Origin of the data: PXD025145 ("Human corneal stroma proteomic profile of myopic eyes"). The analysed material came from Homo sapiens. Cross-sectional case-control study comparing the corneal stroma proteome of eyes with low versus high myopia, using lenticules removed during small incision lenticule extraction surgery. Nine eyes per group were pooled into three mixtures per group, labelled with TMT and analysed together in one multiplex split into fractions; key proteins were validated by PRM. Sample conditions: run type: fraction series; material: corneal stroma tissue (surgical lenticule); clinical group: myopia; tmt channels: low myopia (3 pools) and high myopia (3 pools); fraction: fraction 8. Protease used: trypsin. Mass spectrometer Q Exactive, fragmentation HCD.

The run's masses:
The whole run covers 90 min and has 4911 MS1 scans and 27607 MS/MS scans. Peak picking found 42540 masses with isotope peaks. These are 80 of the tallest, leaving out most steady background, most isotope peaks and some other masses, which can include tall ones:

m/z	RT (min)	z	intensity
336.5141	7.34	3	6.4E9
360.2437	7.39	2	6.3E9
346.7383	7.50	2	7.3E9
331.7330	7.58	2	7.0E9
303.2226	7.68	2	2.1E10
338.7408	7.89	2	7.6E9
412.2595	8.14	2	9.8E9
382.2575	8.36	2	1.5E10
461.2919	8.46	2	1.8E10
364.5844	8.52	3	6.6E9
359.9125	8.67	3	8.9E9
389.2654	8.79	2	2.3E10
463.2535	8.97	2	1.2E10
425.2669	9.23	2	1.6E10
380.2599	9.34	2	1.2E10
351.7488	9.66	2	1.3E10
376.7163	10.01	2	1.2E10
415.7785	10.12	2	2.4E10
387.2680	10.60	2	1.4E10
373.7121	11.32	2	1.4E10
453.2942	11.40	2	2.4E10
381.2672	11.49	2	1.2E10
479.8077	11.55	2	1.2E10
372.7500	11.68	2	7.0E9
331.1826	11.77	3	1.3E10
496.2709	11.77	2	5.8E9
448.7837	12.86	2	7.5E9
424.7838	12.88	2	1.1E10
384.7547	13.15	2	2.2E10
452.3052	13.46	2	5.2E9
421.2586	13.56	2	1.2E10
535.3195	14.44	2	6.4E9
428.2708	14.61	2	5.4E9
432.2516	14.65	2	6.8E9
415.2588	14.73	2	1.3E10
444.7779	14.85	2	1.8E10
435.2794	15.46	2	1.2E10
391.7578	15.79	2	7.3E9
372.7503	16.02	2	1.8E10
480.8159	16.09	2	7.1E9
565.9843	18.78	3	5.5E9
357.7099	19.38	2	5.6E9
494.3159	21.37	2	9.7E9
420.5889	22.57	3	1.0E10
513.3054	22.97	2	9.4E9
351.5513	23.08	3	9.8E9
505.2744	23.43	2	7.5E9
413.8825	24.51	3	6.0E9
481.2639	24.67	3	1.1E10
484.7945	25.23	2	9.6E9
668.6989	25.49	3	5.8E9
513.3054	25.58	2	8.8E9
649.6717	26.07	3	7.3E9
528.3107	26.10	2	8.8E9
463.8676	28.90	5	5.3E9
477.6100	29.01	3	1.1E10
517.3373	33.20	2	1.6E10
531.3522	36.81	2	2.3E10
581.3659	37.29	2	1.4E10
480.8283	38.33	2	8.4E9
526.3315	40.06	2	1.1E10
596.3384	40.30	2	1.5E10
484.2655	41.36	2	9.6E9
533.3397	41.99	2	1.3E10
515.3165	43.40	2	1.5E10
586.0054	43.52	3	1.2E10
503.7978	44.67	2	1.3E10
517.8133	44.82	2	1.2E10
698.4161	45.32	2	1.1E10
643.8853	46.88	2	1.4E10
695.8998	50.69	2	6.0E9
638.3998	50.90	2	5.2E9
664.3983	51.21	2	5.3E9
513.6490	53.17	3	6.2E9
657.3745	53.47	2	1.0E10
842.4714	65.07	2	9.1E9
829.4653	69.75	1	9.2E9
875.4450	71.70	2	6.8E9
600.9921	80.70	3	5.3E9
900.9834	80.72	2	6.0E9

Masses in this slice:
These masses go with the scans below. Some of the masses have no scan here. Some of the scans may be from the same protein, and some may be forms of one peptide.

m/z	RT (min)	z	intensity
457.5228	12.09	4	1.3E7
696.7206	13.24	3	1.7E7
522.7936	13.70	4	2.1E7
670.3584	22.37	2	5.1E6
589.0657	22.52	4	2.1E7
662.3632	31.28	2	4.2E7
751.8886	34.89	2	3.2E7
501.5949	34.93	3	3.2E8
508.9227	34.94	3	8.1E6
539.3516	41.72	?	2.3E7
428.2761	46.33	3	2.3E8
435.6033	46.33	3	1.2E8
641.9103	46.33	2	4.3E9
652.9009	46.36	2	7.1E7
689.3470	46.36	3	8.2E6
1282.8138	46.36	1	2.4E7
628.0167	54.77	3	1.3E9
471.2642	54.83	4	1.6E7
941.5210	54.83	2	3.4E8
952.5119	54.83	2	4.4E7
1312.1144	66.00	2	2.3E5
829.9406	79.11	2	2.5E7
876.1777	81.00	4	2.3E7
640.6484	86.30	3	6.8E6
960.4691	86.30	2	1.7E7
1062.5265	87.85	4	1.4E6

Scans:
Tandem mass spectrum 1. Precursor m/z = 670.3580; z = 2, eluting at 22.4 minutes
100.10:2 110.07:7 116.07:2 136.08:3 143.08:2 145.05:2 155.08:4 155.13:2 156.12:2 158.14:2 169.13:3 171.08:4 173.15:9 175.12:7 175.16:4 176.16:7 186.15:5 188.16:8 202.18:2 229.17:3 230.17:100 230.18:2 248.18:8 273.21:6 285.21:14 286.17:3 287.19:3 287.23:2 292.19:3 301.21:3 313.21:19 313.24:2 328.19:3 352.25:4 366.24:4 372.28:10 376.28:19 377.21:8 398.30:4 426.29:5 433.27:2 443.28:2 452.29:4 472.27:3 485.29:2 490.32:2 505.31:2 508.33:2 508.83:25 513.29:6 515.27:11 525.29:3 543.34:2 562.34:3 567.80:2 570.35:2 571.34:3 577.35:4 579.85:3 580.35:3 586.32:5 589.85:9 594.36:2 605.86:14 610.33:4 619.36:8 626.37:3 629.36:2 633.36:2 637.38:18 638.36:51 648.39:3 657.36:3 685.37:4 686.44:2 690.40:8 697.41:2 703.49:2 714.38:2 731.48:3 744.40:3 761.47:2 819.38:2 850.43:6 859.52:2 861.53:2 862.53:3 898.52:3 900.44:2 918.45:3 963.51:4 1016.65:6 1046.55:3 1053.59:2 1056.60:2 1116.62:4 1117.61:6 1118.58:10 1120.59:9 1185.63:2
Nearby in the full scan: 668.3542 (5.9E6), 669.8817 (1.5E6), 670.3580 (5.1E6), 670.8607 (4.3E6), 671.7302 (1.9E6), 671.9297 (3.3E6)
Candidate: (tmt)-M(ox)IC(cam)AGGEK(tmt)
Match probability: 90%
Other possibilities: none close
Source protein: Complement C1s subcomponent (C1S, P09871)
Labelled peaks: [(376.28, "y1"), (505.31, "y2"), (562.34, "y3"), (619.36, "y4"), (690.40, "y5"), (850.43, "y6"), (963.51, "y7"), (377.21, "b1"), (426.29, "b2-64"), (586.32, "b3-64"), (657.36, "b4-64"), (714.38, "b5-64"), (900.44, "b7-64"), (638.36, "precursor-64^2+"), (230.17, "whole tag")]

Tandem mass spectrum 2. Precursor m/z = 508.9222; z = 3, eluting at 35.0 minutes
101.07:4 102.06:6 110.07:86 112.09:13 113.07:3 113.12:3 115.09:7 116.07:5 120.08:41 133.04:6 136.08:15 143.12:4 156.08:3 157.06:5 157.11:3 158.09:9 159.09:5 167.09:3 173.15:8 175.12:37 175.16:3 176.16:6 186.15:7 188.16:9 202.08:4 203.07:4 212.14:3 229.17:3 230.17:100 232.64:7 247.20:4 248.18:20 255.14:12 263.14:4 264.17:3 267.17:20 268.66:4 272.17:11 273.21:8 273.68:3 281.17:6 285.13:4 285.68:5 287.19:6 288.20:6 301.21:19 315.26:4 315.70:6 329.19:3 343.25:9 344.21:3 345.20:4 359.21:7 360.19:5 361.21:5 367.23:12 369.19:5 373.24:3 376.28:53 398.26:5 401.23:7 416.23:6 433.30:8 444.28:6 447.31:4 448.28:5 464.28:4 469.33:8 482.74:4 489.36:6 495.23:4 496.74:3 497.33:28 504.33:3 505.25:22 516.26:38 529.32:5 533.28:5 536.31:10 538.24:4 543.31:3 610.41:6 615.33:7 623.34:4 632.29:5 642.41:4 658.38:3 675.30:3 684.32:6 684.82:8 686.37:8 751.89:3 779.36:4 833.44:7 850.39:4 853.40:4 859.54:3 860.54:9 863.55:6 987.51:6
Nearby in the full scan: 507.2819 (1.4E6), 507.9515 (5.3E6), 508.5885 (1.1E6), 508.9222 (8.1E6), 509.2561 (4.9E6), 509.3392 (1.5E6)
Candidate: no reliable match

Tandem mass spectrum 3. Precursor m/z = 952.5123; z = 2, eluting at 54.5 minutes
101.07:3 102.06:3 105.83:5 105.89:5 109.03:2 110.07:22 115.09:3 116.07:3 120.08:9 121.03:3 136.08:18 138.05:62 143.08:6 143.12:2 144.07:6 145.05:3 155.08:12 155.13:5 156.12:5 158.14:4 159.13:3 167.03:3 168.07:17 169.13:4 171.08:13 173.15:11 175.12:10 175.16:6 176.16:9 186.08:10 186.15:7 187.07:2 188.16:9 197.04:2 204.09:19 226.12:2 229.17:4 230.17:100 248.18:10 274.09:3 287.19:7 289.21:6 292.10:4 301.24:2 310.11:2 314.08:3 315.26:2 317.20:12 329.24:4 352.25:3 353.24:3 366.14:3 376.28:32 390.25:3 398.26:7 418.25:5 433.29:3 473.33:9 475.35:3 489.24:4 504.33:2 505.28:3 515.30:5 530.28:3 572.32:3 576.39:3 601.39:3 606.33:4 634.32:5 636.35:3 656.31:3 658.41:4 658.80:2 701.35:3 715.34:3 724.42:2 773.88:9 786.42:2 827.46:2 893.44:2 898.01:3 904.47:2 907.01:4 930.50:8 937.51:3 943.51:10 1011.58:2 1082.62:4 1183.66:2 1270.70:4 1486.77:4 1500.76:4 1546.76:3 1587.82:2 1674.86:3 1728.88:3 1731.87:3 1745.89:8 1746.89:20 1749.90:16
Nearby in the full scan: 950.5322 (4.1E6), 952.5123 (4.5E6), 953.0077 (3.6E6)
Candidate: not identified

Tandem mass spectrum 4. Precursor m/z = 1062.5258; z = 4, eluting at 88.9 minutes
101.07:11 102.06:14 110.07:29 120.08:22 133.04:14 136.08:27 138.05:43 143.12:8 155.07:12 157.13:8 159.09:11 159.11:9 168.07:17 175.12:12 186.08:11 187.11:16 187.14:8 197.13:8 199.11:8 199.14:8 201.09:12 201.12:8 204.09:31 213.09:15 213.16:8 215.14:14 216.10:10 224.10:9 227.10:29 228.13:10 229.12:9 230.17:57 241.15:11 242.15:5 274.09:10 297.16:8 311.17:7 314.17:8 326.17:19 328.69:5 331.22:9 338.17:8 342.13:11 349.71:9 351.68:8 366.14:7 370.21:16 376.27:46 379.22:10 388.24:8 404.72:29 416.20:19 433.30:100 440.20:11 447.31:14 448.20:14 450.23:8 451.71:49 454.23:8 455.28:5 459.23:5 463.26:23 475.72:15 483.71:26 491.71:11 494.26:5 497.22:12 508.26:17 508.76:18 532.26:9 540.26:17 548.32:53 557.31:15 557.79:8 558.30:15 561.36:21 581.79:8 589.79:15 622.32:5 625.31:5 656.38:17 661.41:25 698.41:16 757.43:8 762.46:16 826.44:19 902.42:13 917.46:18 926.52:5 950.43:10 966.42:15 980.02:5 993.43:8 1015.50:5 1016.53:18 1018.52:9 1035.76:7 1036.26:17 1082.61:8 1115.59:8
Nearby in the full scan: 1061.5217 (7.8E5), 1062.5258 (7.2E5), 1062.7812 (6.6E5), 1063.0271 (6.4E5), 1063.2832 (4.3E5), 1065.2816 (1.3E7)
Candidate: (tmt)-TPEVTC(cam)VVVDVSQEDPEVQFNWYVDGVEVHNAK(tmt)
Match probability: 90%
Other possibilities: none close
Source protein: Immunoglobulin heavy constant gamma 4 (IGHG4, P01861)
Labelled peaks: [(376.27, "y1"), (447.31, "y2"), (561.36, "y3"), (698.41, "y4"), (349.71, "y4^2+"), (926.52, "y6"), (1082.61, "y8"), (331.22, "b1"), (557.31, "b3"), (656.38, "b4"), (757.43, "b5"), (917.46, "b6"), (1016.53, "b7"), (1115.59, "b8"), (101.07, "immonium Q"), (102.06, "immonium E"), (110.07, "immonium H"), (120.08, "immonium F"), (133.04, "immonium C(cam)"), (136.08, "immonium Y"), (159.09, "immonium W"), (230.17, "whole tag")]

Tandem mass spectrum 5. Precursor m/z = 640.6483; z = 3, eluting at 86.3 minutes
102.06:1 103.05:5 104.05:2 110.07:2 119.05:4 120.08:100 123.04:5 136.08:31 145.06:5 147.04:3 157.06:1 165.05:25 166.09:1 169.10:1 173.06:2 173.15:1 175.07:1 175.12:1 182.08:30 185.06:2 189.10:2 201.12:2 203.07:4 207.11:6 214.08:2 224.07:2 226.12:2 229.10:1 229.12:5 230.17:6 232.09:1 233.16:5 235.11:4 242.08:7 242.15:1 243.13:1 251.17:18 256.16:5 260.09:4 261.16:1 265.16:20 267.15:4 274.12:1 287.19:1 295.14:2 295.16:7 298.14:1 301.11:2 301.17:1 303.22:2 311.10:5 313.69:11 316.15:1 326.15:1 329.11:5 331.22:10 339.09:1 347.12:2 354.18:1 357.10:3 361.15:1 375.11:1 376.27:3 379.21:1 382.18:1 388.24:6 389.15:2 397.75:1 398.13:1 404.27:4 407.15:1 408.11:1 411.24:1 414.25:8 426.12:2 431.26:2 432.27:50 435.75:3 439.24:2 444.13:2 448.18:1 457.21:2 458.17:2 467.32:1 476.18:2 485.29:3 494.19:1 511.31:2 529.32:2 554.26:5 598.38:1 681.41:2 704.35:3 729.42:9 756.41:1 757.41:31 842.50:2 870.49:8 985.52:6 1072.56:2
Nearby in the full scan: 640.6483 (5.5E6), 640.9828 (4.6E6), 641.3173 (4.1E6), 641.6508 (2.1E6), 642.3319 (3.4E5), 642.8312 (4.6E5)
Candidate: (tmt)-TTPPMLDSDGSFFLY
Match probability: 99%
Other possibilities: none close
Source protein: Immunoglobulin heavy constant gamma 2 (IGHG2, P01859) (or a close relative)
Labelled peaks: [(182.08, "y1"), (295.16, "y2"), (331.22, "b1"), (432.27, "b2"), (529.32, "b3"), (757.41, "b5"), (870.49, "b6"), (985.52, "b7"), (1072.56, "b8"), (414.25, "b2-18"), (511.31, "b3-18"), (303.22, "a1"), (404.27, "a2"), (729.42, "a5"), (842.50, "a6"), (145.06, "internal GS"), (173.06, "internal DG"), (175.07, "internal DS-28"), (185.06, "internal DS-18"), (201.12, "internal LD-28"), (203.07, "internal DS"), (207.11, "internal SF-28"), (229.10, "internal PM"), (229.12, "internal LD"), (233.16, "internal FL-28"), (235.11, "internal SF"), (242.08, "internal SDG-18"), (260.09, "internal SDG"), (261.16, "internal FL"), (267.15, "internal FF-28"), (295.14, "internal FF"), (298.14, "internal LDS-18"), (316.15, "internal LDS"), (326.15, "internal PPM"), (347.12, "internal SDGS"), (375.11, "internal DSDG"), (382.18, "internal SFF"), (407.15, "internal DGSF"), (439.24, "internal PPML"), (457.21, "internal PMLD"), (554.26, "internal PPMLD"), (104.05, "immonium M"), (120.08, "immonium F"), (136.08, "immonium Y"), (230.17, "whole tag")]

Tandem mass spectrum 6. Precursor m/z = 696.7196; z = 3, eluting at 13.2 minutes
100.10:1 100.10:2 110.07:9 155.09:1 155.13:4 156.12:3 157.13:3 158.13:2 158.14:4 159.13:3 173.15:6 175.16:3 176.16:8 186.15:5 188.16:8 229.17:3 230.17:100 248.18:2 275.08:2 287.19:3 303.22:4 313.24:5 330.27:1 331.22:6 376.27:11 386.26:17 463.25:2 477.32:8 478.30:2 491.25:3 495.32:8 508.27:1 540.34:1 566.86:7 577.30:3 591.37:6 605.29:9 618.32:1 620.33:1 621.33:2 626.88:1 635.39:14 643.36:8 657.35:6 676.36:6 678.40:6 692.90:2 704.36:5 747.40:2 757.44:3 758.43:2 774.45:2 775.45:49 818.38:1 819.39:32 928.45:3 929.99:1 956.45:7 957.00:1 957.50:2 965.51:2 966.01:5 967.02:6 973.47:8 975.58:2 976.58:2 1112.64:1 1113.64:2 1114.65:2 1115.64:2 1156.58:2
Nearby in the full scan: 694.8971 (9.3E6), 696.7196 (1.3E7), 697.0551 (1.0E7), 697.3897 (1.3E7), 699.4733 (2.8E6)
Candidate: (tmt)-TC(cam)NVDHK(tmt)PSNTK(tmt)
Match probability: 99%
Other possibilities: none close
Source protein: Immunoglobulin heavy constant gamma 4 (IGHG4, P01861) (or a close relative)
Labelled peaks: [(376.27, "y1"), (477.32, "y2"), (591.37, "y3"), (678.40, "y4"), (775.45, "y5"), (566.86, "y6^2+"), (635.39, "y7^2+"), (692.90, "y8^2+"), (331.22, "b1"), (491.25, "b2"), (605.29, "b3"), (704.36, "b4"), (819.39, "b5"), (956.45, "b6"), (657.35, "b7^2+"), (757.44, "y5-18"), (758.43, "y5-17"), (626.88, "y7-17^2+"), (303.22, "a1"), (463.25, "a2"), (577.30, "a3"), (676.36, "a4"), (928.45, "a6"), (275.08, "internal C(cam)N"), (495.32, "internal HK(tmt)"), (110.07, "immonium H"), (230.17, "whole tag")]

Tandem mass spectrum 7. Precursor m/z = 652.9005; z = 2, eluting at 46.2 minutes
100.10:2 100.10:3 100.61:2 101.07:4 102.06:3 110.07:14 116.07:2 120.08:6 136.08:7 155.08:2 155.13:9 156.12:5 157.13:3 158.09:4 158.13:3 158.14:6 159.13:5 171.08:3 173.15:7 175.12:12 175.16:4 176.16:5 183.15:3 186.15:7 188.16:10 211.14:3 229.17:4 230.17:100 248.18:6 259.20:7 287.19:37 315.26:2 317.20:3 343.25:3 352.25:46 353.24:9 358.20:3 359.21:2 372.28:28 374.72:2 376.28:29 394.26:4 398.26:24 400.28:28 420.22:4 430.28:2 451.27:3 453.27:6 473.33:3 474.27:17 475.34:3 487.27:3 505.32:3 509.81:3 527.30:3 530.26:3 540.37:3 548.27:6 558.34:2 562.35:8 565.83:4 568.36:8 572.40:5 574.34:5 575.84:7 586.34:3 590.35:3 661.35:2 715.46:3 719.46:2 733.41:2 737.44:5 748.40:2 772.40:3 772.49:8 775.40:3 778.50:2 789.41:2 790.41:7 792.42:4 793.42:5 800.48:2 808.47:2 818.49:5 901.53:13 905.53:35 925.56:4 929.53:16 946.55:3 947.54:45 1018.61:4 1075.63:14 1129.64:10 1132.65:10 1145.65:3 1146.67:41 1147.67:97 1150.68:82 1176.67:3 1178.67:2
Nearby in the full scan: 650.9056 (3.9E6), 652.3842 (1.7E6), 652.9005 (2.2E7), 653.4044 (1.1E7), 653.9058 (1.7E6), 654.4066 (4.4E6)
Candidate: (tmt)-GLPAPIEK(tmt) plus a sodium ion in place of a proton (+21.982 Da), site not determined
Match probability: 90%
Other possibilities: none close
Source protein: Immunoglobulin heavy constant gamma 2 (IGHG2, P01859) (or a close relative)
Labelled peaks: [(376.28, "y1"), (527.30, "y2"), (737.44, "y4"), (808.47, "y5"), (905.53, "y6"), (453.27, "y6^2+"), (1018.61, "y7"), (509.81, "y7^2+"), (287.19, "b1"), (400.28, "b2"), (568.36, "b4"), (778.50, "b6"), (929.53, "b7"), (259.20, "a1"), (372.28, "a2"), (540.37, "a4"), (901.53, "a7"), (530.26, "internal PAPIE(na)"), (230.17, "whole tag")]

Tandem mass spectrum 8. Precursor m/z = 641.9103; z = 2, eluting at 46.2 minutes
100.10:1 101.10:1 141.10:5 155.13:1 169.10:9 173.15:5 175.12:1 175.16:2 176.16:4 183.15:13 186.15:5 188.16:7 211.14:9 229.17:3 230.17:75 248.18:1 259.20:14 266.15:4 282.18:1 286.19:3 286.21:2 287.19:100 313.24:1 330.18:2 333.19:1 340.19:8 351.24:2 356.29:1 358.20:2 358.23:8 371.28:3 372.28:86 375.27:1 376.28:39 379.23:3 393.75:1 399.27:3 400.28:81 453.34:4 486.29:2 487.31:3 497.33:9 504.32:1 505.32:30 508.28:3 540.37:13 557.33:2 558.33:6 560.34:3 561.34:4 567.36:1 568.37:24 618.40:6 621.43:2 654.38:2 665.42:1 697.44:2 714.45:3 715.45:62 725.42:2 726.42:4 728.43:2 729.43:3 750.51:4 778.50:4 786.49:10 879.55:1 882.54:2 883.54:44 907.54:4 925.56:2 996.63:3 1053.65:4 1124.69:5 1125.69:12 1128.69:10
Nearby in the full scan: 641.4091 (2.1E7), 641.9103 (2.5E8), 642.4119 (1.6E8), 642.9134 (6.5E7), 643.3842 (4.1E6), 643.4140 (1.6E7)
Relative to scan 7, this peptide measures about 21.98 Da lighter. The peaks in common include that scan's b1, b2, b4, b6 and y1. Shifted by that mass: scan 7's b7 to 907.54, y2 to 505.32, y4 to 715.45, y5 to 786.49, y6 to 883.54.
Candidate: (tmt)-GLPAPIEK(tmt)
Match probability: 98%
Other possibilities: none close
Source protein: Immunoglobulin heavy constant gamma 2 (IGHG2, P01859) (or a close relative)
Labelled peaks: [(376.28, "y1"), (505.32, "y2"), (618.40, "y3"), (715.45, "y4"), (358.23, "y4^2+"), (786.49, "y5"), (393.75, "y5^2+"), (883.54, "y6"), (996.63, "y7"), (287.19, "b1"), (400.28, "b2"), (497.33, "b3"), (568.37, "b4"), (665.42, "b5"), (778.50, "b6"), (907.54, "b7"), (487.31, "y2-18"), (697.44, "y4-18"), (259.20, "a1"), (372.28, "a2"), (540.37, "a4"), (750.51, "a6"), (879.55, "a7"), (141.10, "internal PA-28"), (169.10, "internal PA"), (183.15, "internal LP-28"), (211.14, "internal LP"), (266.15, "internal PAP"), (282.18, "internal LPA"), (340.19, "internal PIE"), (379.23, "internal LPAP"), (508.28, "internal PAPIE"), (230.17, "whole tag")]

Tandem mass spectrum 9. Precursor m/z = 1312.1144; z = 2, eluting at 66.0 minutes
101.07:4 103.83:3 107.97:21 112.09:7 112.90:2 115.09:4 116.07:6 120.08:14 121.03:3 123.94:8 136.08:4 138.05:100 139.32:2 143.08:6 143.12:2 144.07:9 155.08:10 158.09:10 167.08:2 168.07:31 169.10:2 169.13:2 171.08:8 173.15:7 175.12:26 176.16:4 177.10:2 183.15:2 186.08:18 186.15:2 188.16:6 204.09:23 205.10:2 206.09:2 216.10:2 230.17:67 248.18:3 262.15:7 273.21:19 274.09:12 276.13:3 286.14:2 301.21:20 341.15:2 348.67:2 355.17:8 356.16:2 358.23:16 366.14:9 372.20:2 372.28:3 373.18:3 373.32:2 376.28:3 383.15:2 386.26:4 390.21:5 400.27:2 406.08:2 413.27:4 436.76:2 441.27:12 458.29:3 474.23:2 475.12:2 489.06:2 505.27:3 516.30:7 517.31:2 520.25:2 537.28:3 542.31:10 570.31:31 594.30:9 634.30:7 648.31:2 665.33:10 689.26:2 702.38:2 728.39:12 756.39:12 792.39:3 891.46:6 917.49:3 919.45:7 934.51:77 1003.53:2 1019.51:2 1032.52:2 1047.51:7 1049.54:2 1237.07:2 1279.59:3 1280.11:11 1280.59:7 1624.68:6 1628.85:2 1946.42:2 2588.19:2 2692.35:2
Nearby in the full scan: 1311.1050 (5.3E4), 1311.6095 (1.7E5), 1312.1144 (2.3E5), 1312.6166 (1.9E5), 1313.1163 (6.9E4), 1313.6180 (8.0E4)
Candidate: (tmt)-AGM(ox)EWYQTC(cam)SNN(deam)GLVAGFQSR picked at isotope +1
Match probability: 85%
Other possibilities: none close
Source protein: Dermatopontin (DPT, Q07507)
Labelled peaks: [(175.12, "y1"), (262.15, "y2"), (390.21, "y3"), (537.28, "y4"), (594.30, "y5"), (665.33, "y6"), (934.51, "y9"), (1049.54, "y10"), (301.21, "b1"), (358.23, "b2"), (505.27, "b3"), (634.30, "b4"), (158.09, "y1-17"), (372.20, "y3-18"), (373.18, "y3-17"), (520.25, "y4-17"), (648.31, "y6-17"), (917.49, "y9-17"), (1032.52, "y10-17"), (441.27, "b3-64"), (570.31, "b4-64"), (756.39, "b5-64"), (919.45, "b6-64"), (1047.51, "b7-64"), (1624.68, "b12-64"), (273.21, "a1"), (1279.59, "precursor-64^2+"), (276.13, "internal AGF"), (286.14, "internal N(deam)GL"), (101.07, "immonium Q"), (112.09, "immonium R-17"), (120.08, "immonium F"), (136.08, "immonium Y"), (230.17, "whole tag"), (1280.11, "precursor-64^2+ 13C")]

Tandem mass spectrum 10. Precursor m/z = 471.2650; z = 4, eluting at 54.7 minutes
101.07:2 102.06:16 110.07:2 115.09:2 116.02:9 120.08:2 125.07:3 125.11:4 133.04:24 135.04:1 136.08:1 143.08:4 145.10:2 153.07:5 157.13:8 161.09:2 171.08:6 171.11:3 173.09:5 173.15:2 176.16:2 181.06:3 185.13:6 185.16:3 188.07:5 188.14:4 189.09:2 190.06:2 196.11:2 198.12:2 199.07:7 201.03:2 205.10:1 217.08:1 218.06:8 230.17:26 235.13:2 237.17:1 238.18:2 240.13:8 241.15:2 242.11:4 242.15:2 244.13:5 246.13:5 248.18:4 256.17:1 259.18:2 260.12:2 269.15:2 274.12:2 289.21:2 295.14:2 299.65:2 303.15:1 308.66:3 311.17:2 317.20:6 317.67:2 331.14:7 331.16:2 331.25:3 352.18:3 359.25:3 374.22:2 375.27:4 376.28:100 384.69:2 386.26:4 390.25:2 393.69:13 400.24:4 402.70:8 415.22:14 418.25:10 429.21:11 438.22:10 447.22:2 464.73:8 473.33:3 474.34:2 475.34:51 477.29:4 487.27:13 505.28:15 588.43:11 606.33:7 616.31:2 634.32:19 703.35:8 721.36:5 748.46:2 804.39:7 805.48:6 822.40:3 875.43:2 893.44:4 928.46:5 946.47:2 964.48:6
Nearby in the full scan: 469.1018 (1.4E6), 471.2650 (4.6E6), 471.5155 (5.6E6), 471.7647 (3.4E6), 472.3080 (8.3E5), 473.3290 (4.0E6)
Candidate: (tmt)-STSESTAALGC(cam)LVK(tmt)
Match probability: 99%
Other possibilities: none close
Source protein: Immunoglobulin heavy constant gamma 4 (IGHG4, P01861) (or a close relative)
Labelled peaks: [(376.28, "y1"), (475.34, "y2"), (238.18, "y2^2+"), (588.43, "y3"), (748.46, "y4"), (805.48, "y5"), (317.20, "b1"), (418.25, "b2"), (505.28, "b3"), (634.32, "b4"), (721.36, "b5"), (822.40, "b6"), (893.44, "b7"), (964.48, "b8"), (359.25, "y1-17"), (400.24, "b2-18"), (487.27, "b3-18"), (616.31, "b4-18"), (703.35, "b5-18"), (804.39, "b6-18"), (875.43, "b7-18"), (946.47, "b8-18"), (289.21, "a1"), (390.25, "a2"), (477.29, "a3"), (606.33, "a4"), (115.09, "internal AA-28"), (143.08, "internal AA"), (145.10, "internal TA-28"), (157.13, "internal AL-28"), (161.09, "internal TS-28"), (171.08, "internal TS-18"), (171.11, "internal LG"), (173.09, "internal TA"), (185.13, "internal AL"), (189.09, "internal TS"), (190.06, "internal GC(cam)-28"), (199.07, "internal SE-18"), (217.08, "internal SE"), (218.06, "internal GC(cam)"), (242.11, "internal STA-18"), (242.15, "internal ALG"), (244.13, "internal TAA"), (246.13, "internal C(cam)L-28"), (256.17, "internal AAL"), (260.12, "internal STA"), (274.12, "internal C(cam)L"), (331.14, "internal LGC(cam)"), (331.16, "internal STAA"), (102.06, "immonium E"), (133.04, "immonium C(cam)"), (230.17, "whole tag")]

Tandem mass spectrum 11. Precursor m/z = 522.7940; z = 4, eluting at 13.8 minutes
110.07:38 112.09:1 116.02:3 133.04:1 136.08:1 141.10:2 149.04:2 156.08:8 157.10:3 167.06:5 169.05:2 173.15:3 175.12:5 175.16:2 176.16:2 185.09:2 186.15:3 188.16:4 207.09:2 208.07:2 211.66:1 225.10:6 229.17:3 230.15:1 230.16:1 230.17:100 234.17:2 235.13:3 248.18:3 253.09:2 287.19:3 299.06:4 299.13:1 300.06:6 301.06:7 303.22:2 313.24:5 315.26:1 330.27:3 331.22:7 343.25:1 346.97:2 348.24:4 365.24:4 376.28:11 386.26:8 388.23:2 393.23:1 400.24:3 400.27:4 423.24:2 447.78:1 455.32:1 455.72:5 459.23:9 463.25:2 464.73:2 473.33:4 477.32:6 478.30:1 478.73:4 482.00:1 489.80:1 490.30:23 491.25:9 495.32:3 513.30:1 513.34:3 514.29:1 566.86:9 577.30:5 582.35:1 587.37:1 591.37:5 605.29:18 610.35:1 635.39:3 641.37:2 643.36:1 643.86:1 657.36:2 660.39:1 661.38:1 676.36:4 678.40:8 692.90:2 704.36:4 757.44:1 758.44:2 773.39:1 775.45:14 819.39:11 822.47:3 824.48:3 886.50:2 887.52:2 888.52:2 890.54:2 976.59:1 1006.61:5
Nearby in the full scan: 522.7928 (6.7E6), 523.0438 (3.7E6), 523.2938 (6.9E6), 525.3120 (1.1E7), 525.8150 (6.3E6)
The same neutral mass as scan 6, in a different charge state. Shared peaks include scan 6's y1, y2, y3, y4, y5, y6^2+, y7^2+ and y8^2+.
Candidate: (tmt)-TC(cam)NVDHK(tmt)PSNTK(tmt)
Match probability: 99%
Other possibilities: none close
Source protein: Immunoglobulin heavy constant gamma 4 (IGHG4, P01861) (or a close relative)
Labelled peaks: [(376.28, "y1"), (477.32, "y2"), (591.37, "y3"), (678.40, "y4"), (775.45, "y5"), (388.23, "y5^2+"), (566.86, "y6^2+"), (635.39, "y7^2+"), (692.90, "y8^2+"), (331.22, "b1"), (491.25, "b2"), (605.29, "b3"), (704.36, "b4"), (819.39, "b5"), (478.73, "b6^2+"), (657.36, "b7^2+"), (230.16, "y2-18^2+"), (660.39, "y4-18"), (757.44, "y5-18"), (303.22, "a1"), (463.25, "a2"), (577.30, "a3"), (676.36, "a4"), (299.13, "internal PSN"), (610.35, "internal DHK(tmt)"), (110.07, "immonium H"), (133.04, "immonium C(cam)"), (230.17, "whole tag")]

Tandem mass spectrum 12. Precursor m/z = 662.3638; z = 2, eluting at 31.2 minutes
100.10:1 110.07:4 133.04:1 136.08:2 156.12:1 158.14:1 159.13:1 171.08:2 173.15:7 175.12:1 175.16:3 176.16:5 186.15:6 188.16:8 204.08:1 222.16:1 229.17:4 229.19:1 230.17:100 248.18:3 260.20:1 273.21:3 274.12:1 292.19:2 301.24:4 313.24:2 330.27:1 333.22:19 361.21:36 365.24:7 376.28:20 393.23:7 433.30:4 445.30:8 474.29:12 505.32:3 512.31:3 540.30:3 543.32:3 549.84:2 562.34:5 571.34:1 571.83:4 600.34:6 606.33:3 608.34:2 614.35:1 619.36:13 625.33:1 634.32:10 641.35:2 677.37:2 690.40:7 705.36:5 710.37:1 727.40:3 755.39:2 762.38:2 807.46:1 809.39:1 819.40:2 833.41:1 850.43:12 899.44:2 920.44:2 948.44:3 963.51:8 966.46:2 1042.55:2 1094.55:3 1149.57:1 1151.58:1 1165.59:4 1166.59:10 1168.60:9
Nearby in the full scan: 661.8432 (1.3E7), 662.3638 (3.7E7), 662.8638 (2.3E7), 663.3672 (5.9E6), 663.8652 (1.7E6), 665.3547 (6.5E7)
Relative to scan 1, the neutral mass is about 15.99 Da lighter. Recurring here: that scan's y1, y2, y3, y4, y5, y6 and y7. Moved by the same mass: scan 1's b1 to 361.21.
Candidate: (tmt)-MIC(cam)AGGEK(tmt)
Match probability: 99%
Other possibilities: none close
Source protein: Complement C1s subcomponent (C1S, P09871)
Labelled peaks: [(376.28, "y1"), (505.32, "y2"), (562.34, "y3"), (619.36, "y4"), (690.40, "y5"), (850.43, "y6"), (963.51, "y7"), (361.21, "b1"), (474.29, "b2"), (634.32, "b3"), (705.36, "b4"), (762.38, "b5"), (819.40, "b6"), (948.44, "b7"), (833.41, "y6-17"), (333.22, "a1"), (606.33, "a3"), (677.37, "a4"), (133.04, "immonium C(cam)"), (230.17, "whole tag")]

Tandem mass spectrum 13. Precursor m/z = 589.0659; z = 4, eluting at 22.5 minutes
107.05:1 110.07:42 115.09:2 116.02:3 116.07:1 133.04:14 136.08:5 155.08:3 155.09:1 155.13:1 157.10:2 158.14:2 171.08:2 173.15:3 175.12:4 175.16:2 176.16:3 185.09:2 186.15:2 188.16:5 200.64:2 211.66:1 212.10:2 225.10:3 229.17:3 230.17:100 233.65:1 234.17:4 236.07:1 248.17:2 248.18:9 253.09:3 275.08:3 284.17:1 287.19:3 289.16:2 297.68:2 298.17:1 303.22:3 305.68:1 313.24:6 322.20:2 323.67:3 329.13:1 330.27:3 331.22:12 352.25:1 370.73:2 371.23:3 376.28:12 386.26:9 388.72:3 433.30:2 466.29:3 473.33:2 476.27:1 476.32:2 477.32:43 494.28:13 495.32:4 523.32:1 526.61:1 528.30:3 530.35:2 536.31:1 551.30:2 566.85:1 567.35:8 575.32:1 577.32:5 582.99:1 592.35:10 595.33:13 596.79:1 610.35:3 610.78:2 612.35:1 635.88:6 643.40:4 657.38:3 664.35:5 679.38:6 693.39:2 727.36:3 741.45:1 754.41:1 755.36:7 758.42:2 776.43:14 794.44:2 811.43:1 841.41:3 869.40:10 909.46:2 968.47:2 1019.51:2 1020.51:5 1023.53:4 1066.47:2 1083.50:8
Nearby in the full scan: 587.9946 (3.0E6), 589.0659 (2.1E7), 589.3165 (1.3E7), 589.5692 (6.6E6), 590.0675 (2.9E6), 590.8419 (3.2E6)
Against scan 11, this peptide measures about 265.09 Da heavier. Recurring here: scan 11's b1, y1 and y2.
Candidate: (tmt)-TYTC(cam)NVDHK(tmt)PSN(deam)TK(tmt)
Match probability: 99%
Other possibilities: none close
Source protein: Immunoglobulin heavy constant gamma 4 (IGHG4, P01861) (or a close relative)
Labelled peaks: [(376.28, "y1"), (477.32, "y2"), (592.35, "y3"), (679.38, "y4"), (776.43, "y5"), (388.72, "y5^2+"), (567.35, "y6^2+"), (635.88, "y7^2+"), (693.39, "y8^2+"), (331.22, "b1"), (494.28, "b2"), (595.33, "b3"), (755.36, "b4"), (869.40, "b5"), (968.47, "b6"), (1083.50, "b7"), (610.78, "b8^2+"), (526.61, "b9^3+"), (575.32, "y3-17"), (758.42, "y5-18"), (476.27, "b2-18"), (577.32, "b3-18"), (1066.47, "b7-17"), (303.22, "a1"), (466.29, "a2"), (727.36, "a4"), (841.41, "a5"), (157.10, "internal PS-28"), (185.09, "internal PS"), (225.10, "internal DH-28"), (253.09, "internal DH"), (275.08, "internal C(cam)N"), (495.32, "internal HK(tmt)"), (610.35, "internal DHK(tmt)"), (657.38, "internal K(tmt)PSN(deam)"), (110.07, "immonium H"), (133.04, "immonium C(cam)"), (136.08, "immonium Y"), (230.17, "whole tag")]

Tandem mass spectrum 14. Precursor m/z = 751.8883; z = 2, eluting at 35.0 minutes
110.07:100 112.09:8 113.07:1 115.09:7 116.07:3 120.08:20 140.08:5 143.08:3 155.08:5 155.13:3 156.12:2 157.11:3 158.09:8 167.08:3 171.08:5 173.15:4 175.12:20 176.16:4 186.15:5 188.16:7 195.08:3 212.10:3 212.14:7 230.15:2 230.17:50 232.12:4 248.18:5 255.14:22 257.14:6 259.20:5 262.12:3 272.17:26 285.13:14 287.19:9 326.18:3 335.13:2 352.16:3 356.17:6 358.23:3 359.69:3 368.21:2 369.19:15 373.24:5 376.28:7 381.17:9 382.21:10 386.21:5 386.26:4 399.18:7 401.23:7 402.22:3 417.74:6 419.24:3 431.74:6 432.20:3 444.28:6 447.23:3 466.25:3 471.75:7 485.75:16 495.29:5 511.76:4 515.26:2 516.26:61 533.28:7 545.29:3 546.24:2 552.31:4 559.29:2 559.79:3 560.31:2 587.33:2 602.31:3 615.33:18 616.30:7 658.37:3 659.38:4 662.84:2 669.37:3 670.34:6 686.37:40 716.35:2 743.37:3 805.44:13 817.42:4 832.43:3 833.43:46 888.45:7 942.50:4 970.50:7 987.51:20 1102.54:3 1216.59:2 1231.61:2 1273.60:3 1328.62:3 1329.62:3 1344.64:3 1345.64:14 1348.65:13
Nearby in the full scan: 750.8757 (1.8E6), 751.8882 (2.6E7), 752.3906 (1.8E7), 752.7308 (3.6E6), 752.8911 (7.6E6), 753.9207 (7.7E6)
Candidate: (tmt)-GNDVAFHFNPR
Match probability: 99%
Other possibilities: none close
Source protein: Galectin-3 (LGALS3, P17931)
Labelled peaks: [(175.12, "y1"), (272.17, "y2"), (386.21, "y3"), (533.28, "y4"), (670.34, "y5"), (817.42, "y6"), (888.45, "y7"), (987.51, "y8"), (1102.54, "y9"), (1216.59, "y10"), (287.19, "b1"), (401.23, "b2"), (516.26, "b3"), (615.33, "b4"), (686.37, "b5"), (833.43, "b6"), (970.50, "b7"), (485.75, "b7^2+"), (559.29, "b8^2+"), (1231.61, "b9"), (157.11, "y1-18"), (158.09, "y1-17"), (255.14, "y2-17"), (369.19, "y3-17"), (259.20, "a1"), (373.24, "a2"), (587.33, "a4"), (658.37, "a5"), (805.44, "a6"), (942.50, "a7"), (743.37, "precursor-17^2+"), (212.10, "internal NP"), (257.14, "internal FH-28"), (262.12, "internal FN"), (285.13, "internal FH"), (356.17, "internal AFH"), (399.18, "internal HFN"), (432.20, "internal FHF"), (546.24, "internal FHFN"), (110.07, "immonium H"), (112.09, "immonium R-17"), (120.08, "immonium F"), (230.17, "whole tag"), (559.79, "b8^2+ 13C")]

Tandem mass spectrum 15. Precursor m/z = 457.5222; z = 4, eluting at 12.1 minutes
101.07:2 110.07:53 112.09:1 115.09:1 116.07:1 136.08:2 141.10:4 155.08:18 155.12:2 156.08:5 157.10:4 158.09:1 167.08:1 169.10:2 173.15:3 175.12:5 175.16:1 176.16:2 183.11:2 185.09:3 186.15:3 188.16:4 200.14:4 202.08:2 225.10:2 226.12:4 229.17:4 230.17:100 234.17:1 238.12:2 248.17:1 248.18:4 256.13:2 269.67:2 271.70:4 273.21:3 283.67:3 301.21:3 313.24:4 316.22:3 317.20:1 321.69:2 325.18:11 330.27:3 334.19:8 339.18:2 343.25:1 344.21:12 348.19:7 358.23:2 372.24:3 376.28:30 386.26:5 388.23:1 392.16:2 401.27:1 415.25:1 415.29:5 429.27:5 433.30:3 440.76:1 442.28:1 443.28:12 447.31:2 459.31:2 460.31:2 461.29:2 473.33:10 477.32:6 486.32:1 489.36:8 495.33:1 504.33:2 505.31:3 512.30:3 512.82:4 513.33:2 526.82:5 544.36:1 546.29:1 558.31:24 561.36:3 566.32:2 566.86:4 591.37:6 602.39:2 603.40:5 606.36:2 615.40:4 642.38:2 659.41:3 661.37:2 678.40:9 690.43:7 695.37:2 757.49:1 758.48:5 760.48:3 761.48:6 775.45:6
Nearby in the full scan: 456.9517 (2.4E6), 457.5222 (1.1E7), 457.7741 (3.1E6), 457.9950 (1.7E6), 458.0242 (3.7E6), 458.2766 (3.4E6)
Compared with scan 6, this peptide measures about 261.08 Da lighter. Shared peaks include scan 6's y1, y2, y3, y4, y5 and y6^2+. Moved by the same mass, divided by the ion's charge: scan 6's b3 to 344.21 (b1 here), b4 to 443.28 (b2 here), b5 to 558.31 (b3 here), b6 to 695.37 (b4 here), b7^2+ to 526.82 (b5^2+ here).
Candidate: (tmt)-NVDHK(tmt)PSNTK(tmt)
Match probability: 99%
Other possibilities: none close
Source protein: Immunoglobulin heavy constant gamma 4 (IGHG4, P01861) (or a close relative)
Labelled peaks: [(376.28, "y1"), (477.32, "y2"), (591.37, "y3"), (678.40, "y4"), (775.45, "y5"), (388.23, "y5^2+"), (566.86, "y6^2+"), (344.21, "b1"), (443.28, "b2"), (558.31, "b3"), (695.37, "b4"), (348.19, "b4^2+"), (526.82, "b5^2+"), (459.31, "y2-18"), (661.37, "y4-17"), (339.18, "b4-18^2+"), (316.22, "a1"), (415.29, "a2"), (110.07, "immonium H"), (230.17, "whole tag")]

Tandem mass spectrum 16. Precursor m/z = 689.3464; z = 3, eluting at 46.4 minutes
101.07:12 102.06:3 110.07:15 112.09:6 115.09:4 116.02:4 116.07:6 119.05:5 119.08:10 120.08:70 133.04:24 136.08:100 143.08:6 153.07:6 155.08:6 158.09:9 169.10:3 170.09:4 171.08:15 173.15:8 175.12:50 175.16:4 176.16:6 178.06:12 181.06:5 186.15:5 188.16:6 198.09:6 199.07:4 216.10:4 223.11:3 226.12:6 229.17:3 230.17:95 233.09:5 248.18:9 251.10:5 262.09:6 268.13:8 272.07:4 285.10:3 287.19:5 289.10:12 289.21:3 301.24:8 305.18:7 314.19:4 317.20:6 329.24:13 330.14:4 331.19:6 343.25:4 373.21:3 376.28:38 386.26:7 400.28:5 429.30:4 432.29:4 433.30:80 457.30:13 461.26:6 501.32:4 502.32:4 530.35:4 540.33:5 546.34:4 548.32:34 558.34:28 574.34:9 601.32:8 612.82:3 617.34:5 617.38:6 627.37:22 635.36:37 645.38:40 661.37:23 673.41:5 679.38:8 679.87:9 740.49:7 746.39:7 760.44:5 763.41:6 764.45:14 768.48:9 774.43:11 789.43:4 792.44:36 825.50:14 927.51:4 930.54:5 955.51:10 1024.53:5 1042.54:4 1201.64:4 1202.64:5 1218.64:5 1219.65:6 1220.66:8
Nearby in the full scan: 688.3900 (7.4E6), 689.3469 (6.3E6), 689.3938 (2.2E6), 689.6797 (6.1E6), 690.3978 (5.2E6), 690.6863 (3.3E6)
Candidate: (tmt)-VGATSFYSTC(cam)QSN(deam)GK(tmt)
Match probability: 99%
Other possibilities: none close
Source protein: Complement C1s subcomponent (C1S, P09871)
Labelled peaks: [(376.28, "y1"), (433.30, "y2"), (548.32, "y3"), (635.36, "y4"), (763.41, "y5"), (329.24, "b1"), (386.26, "b2"), (457.30, "b3"), (558.34, "b4"), (645.38, "b5"), (792.44, "b6"), (955.51, "b7"), (1042.54, "b8"), (617.34, "y4-18"), (746.39, "y5-17"), (373.21, "y5-18^2+"), (540.33, "b4-18"), (627.37, "b5-18"), (774.43, "b6-18"), (1024.53, "b8-18"), (301.24, "a1"), (429.30, "a3"), (530.35, "a4"), (617.38, "a5"), (764.45, "a6"), (927.51, "a7"), (198.09, "internal QS-18"), (216.10, "internal QS"), (223.11, "internal YS-28"), (233.09, "internal YS-18"), (251.10, "internal YS"), (262.09, "internal TC(cam)"), (289.10, "internal C(cam)Q"), (101.07, "immonium Q"), (120.08, "immonium F"), (133.04, "immonium C(cam)"), (136.08, "immonium Y"), (230.17, "whole tag")]

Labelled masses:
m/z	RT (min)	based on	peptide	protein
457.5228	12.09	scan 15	(tmt)-NVDHK(tmt)PSNTK(tmt)	IGHG4 (or a close relative)
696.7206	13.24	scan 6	(tmt)-TC(cam)NVDHK(tmt)PSNTK(tmt)	IGHG4 (or a close relative)
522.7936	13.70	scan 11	(tmt)-TC(cam)NVDHK(tmt)PSNTK(tmt)	IGHG4 (or a close relative)
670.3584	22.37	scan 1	(tmt)-M(ox)IC(cam)AGGEK(tmt)	C1S
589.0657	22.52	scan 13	(tmt)-TYTC(cam)NVDHK(tmt)PSN(deam)TK(tmt)	IGHG4 (or a close relative)
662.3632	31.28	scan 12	(tmt)-MIC(cam)AGGEK(tmt)	C1S
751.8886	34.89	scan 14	(tmt)-GNDVAFHFNPR	LGALS3
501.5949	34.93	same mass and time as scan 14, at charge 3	(tmt)-GNDVAFHFNPR	LGALS3
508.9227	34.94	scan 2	unknown	-
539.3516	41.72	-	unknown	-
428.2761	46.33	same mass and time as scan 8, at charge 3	(tmt)-GLPAPIEK(tmt)	IGHG2 (or a close relative)
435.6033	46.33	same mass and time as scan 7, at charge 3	(tmt)-GLPAPIEK(tmt) plus a sodium ion in place of a proton (+21.982 Da), site not determined	IGHG2 (or a close relative)
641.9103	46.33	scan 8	(tmt)-GLPAPIEK(tmt)	IGHG2 (or a close relative)
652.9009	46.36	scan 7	(tmt)-GLPAPIEK(tmt) and a sodium ion in place of a proton (+21.982 Da), position not fixed by the fragments	IGHG2 (or a close relative)
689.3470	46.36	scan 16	(tmt)-VGATSFYSTC(cam)QSN(deam)GK(tmt)	C1S
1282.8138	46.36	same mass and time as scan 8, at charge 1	(tmt)-GLPAPIEK(tmt)	IGHG2 (or a close relative)
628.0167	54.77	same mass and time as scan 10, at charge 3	(tmt)-STSESTAALGC(cam)LVK(tmt)	IGHG4 (or a close relative)
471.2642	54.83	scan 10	(tmt)-STSESTAALGC(cam)LVK(tmt)	IGHG4 (or a close relative)
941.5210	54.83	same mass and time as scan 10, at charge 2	(tmt)-STSESTAALGC(cam)LVK(tmt)	IGHG4 (or a close relative)
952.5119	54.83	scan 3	unknown	-
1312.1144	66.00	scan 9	(tmt)-AGM(ox)EWYQTC(cam)SNN(deam)GLVAGFQSR picked at isotope +1	DPT
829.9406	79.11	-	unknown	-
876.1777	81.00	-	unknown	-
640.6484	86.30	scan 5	(tmt)-TTPPMLDSDGSFFLY	IGHG2 (or a close relative)
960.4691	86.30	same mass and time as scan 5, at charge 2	(tmt)-TTPPMLDSDGSFFLY	IGHG2 (or a close relative)
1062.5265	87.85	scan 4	(tmt)-TPEVTC(cam)VVVDVSQEDPEVQFNWYVDGVEVHNAK(tmt)	IGHG4

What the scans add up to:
- Scans 1, 12 and 16: 2 peptides of Complement C1s subcomponent (C1S, P09871). These scans cover residues 332-346 and 616-623 of its 688 residues.
- Scans 4, 6, 10, 11, 13 and 15: 5 peptides of Immunoglobulin heavy constant gamma 4 (IGHG4, P01861). These scans cover residues 17-30, 80-93 and 136-168 of its 396 residues. 4 of the peptides could also come from a close relative.
- Scans 5, 7 and 8: 2 peptides of Immunoglobulin heavy constant gamma 2 (IGHG2, P01859). These scans cover residues 206-213 and 272-286 of its 395 residues. Each could also come from a close relative.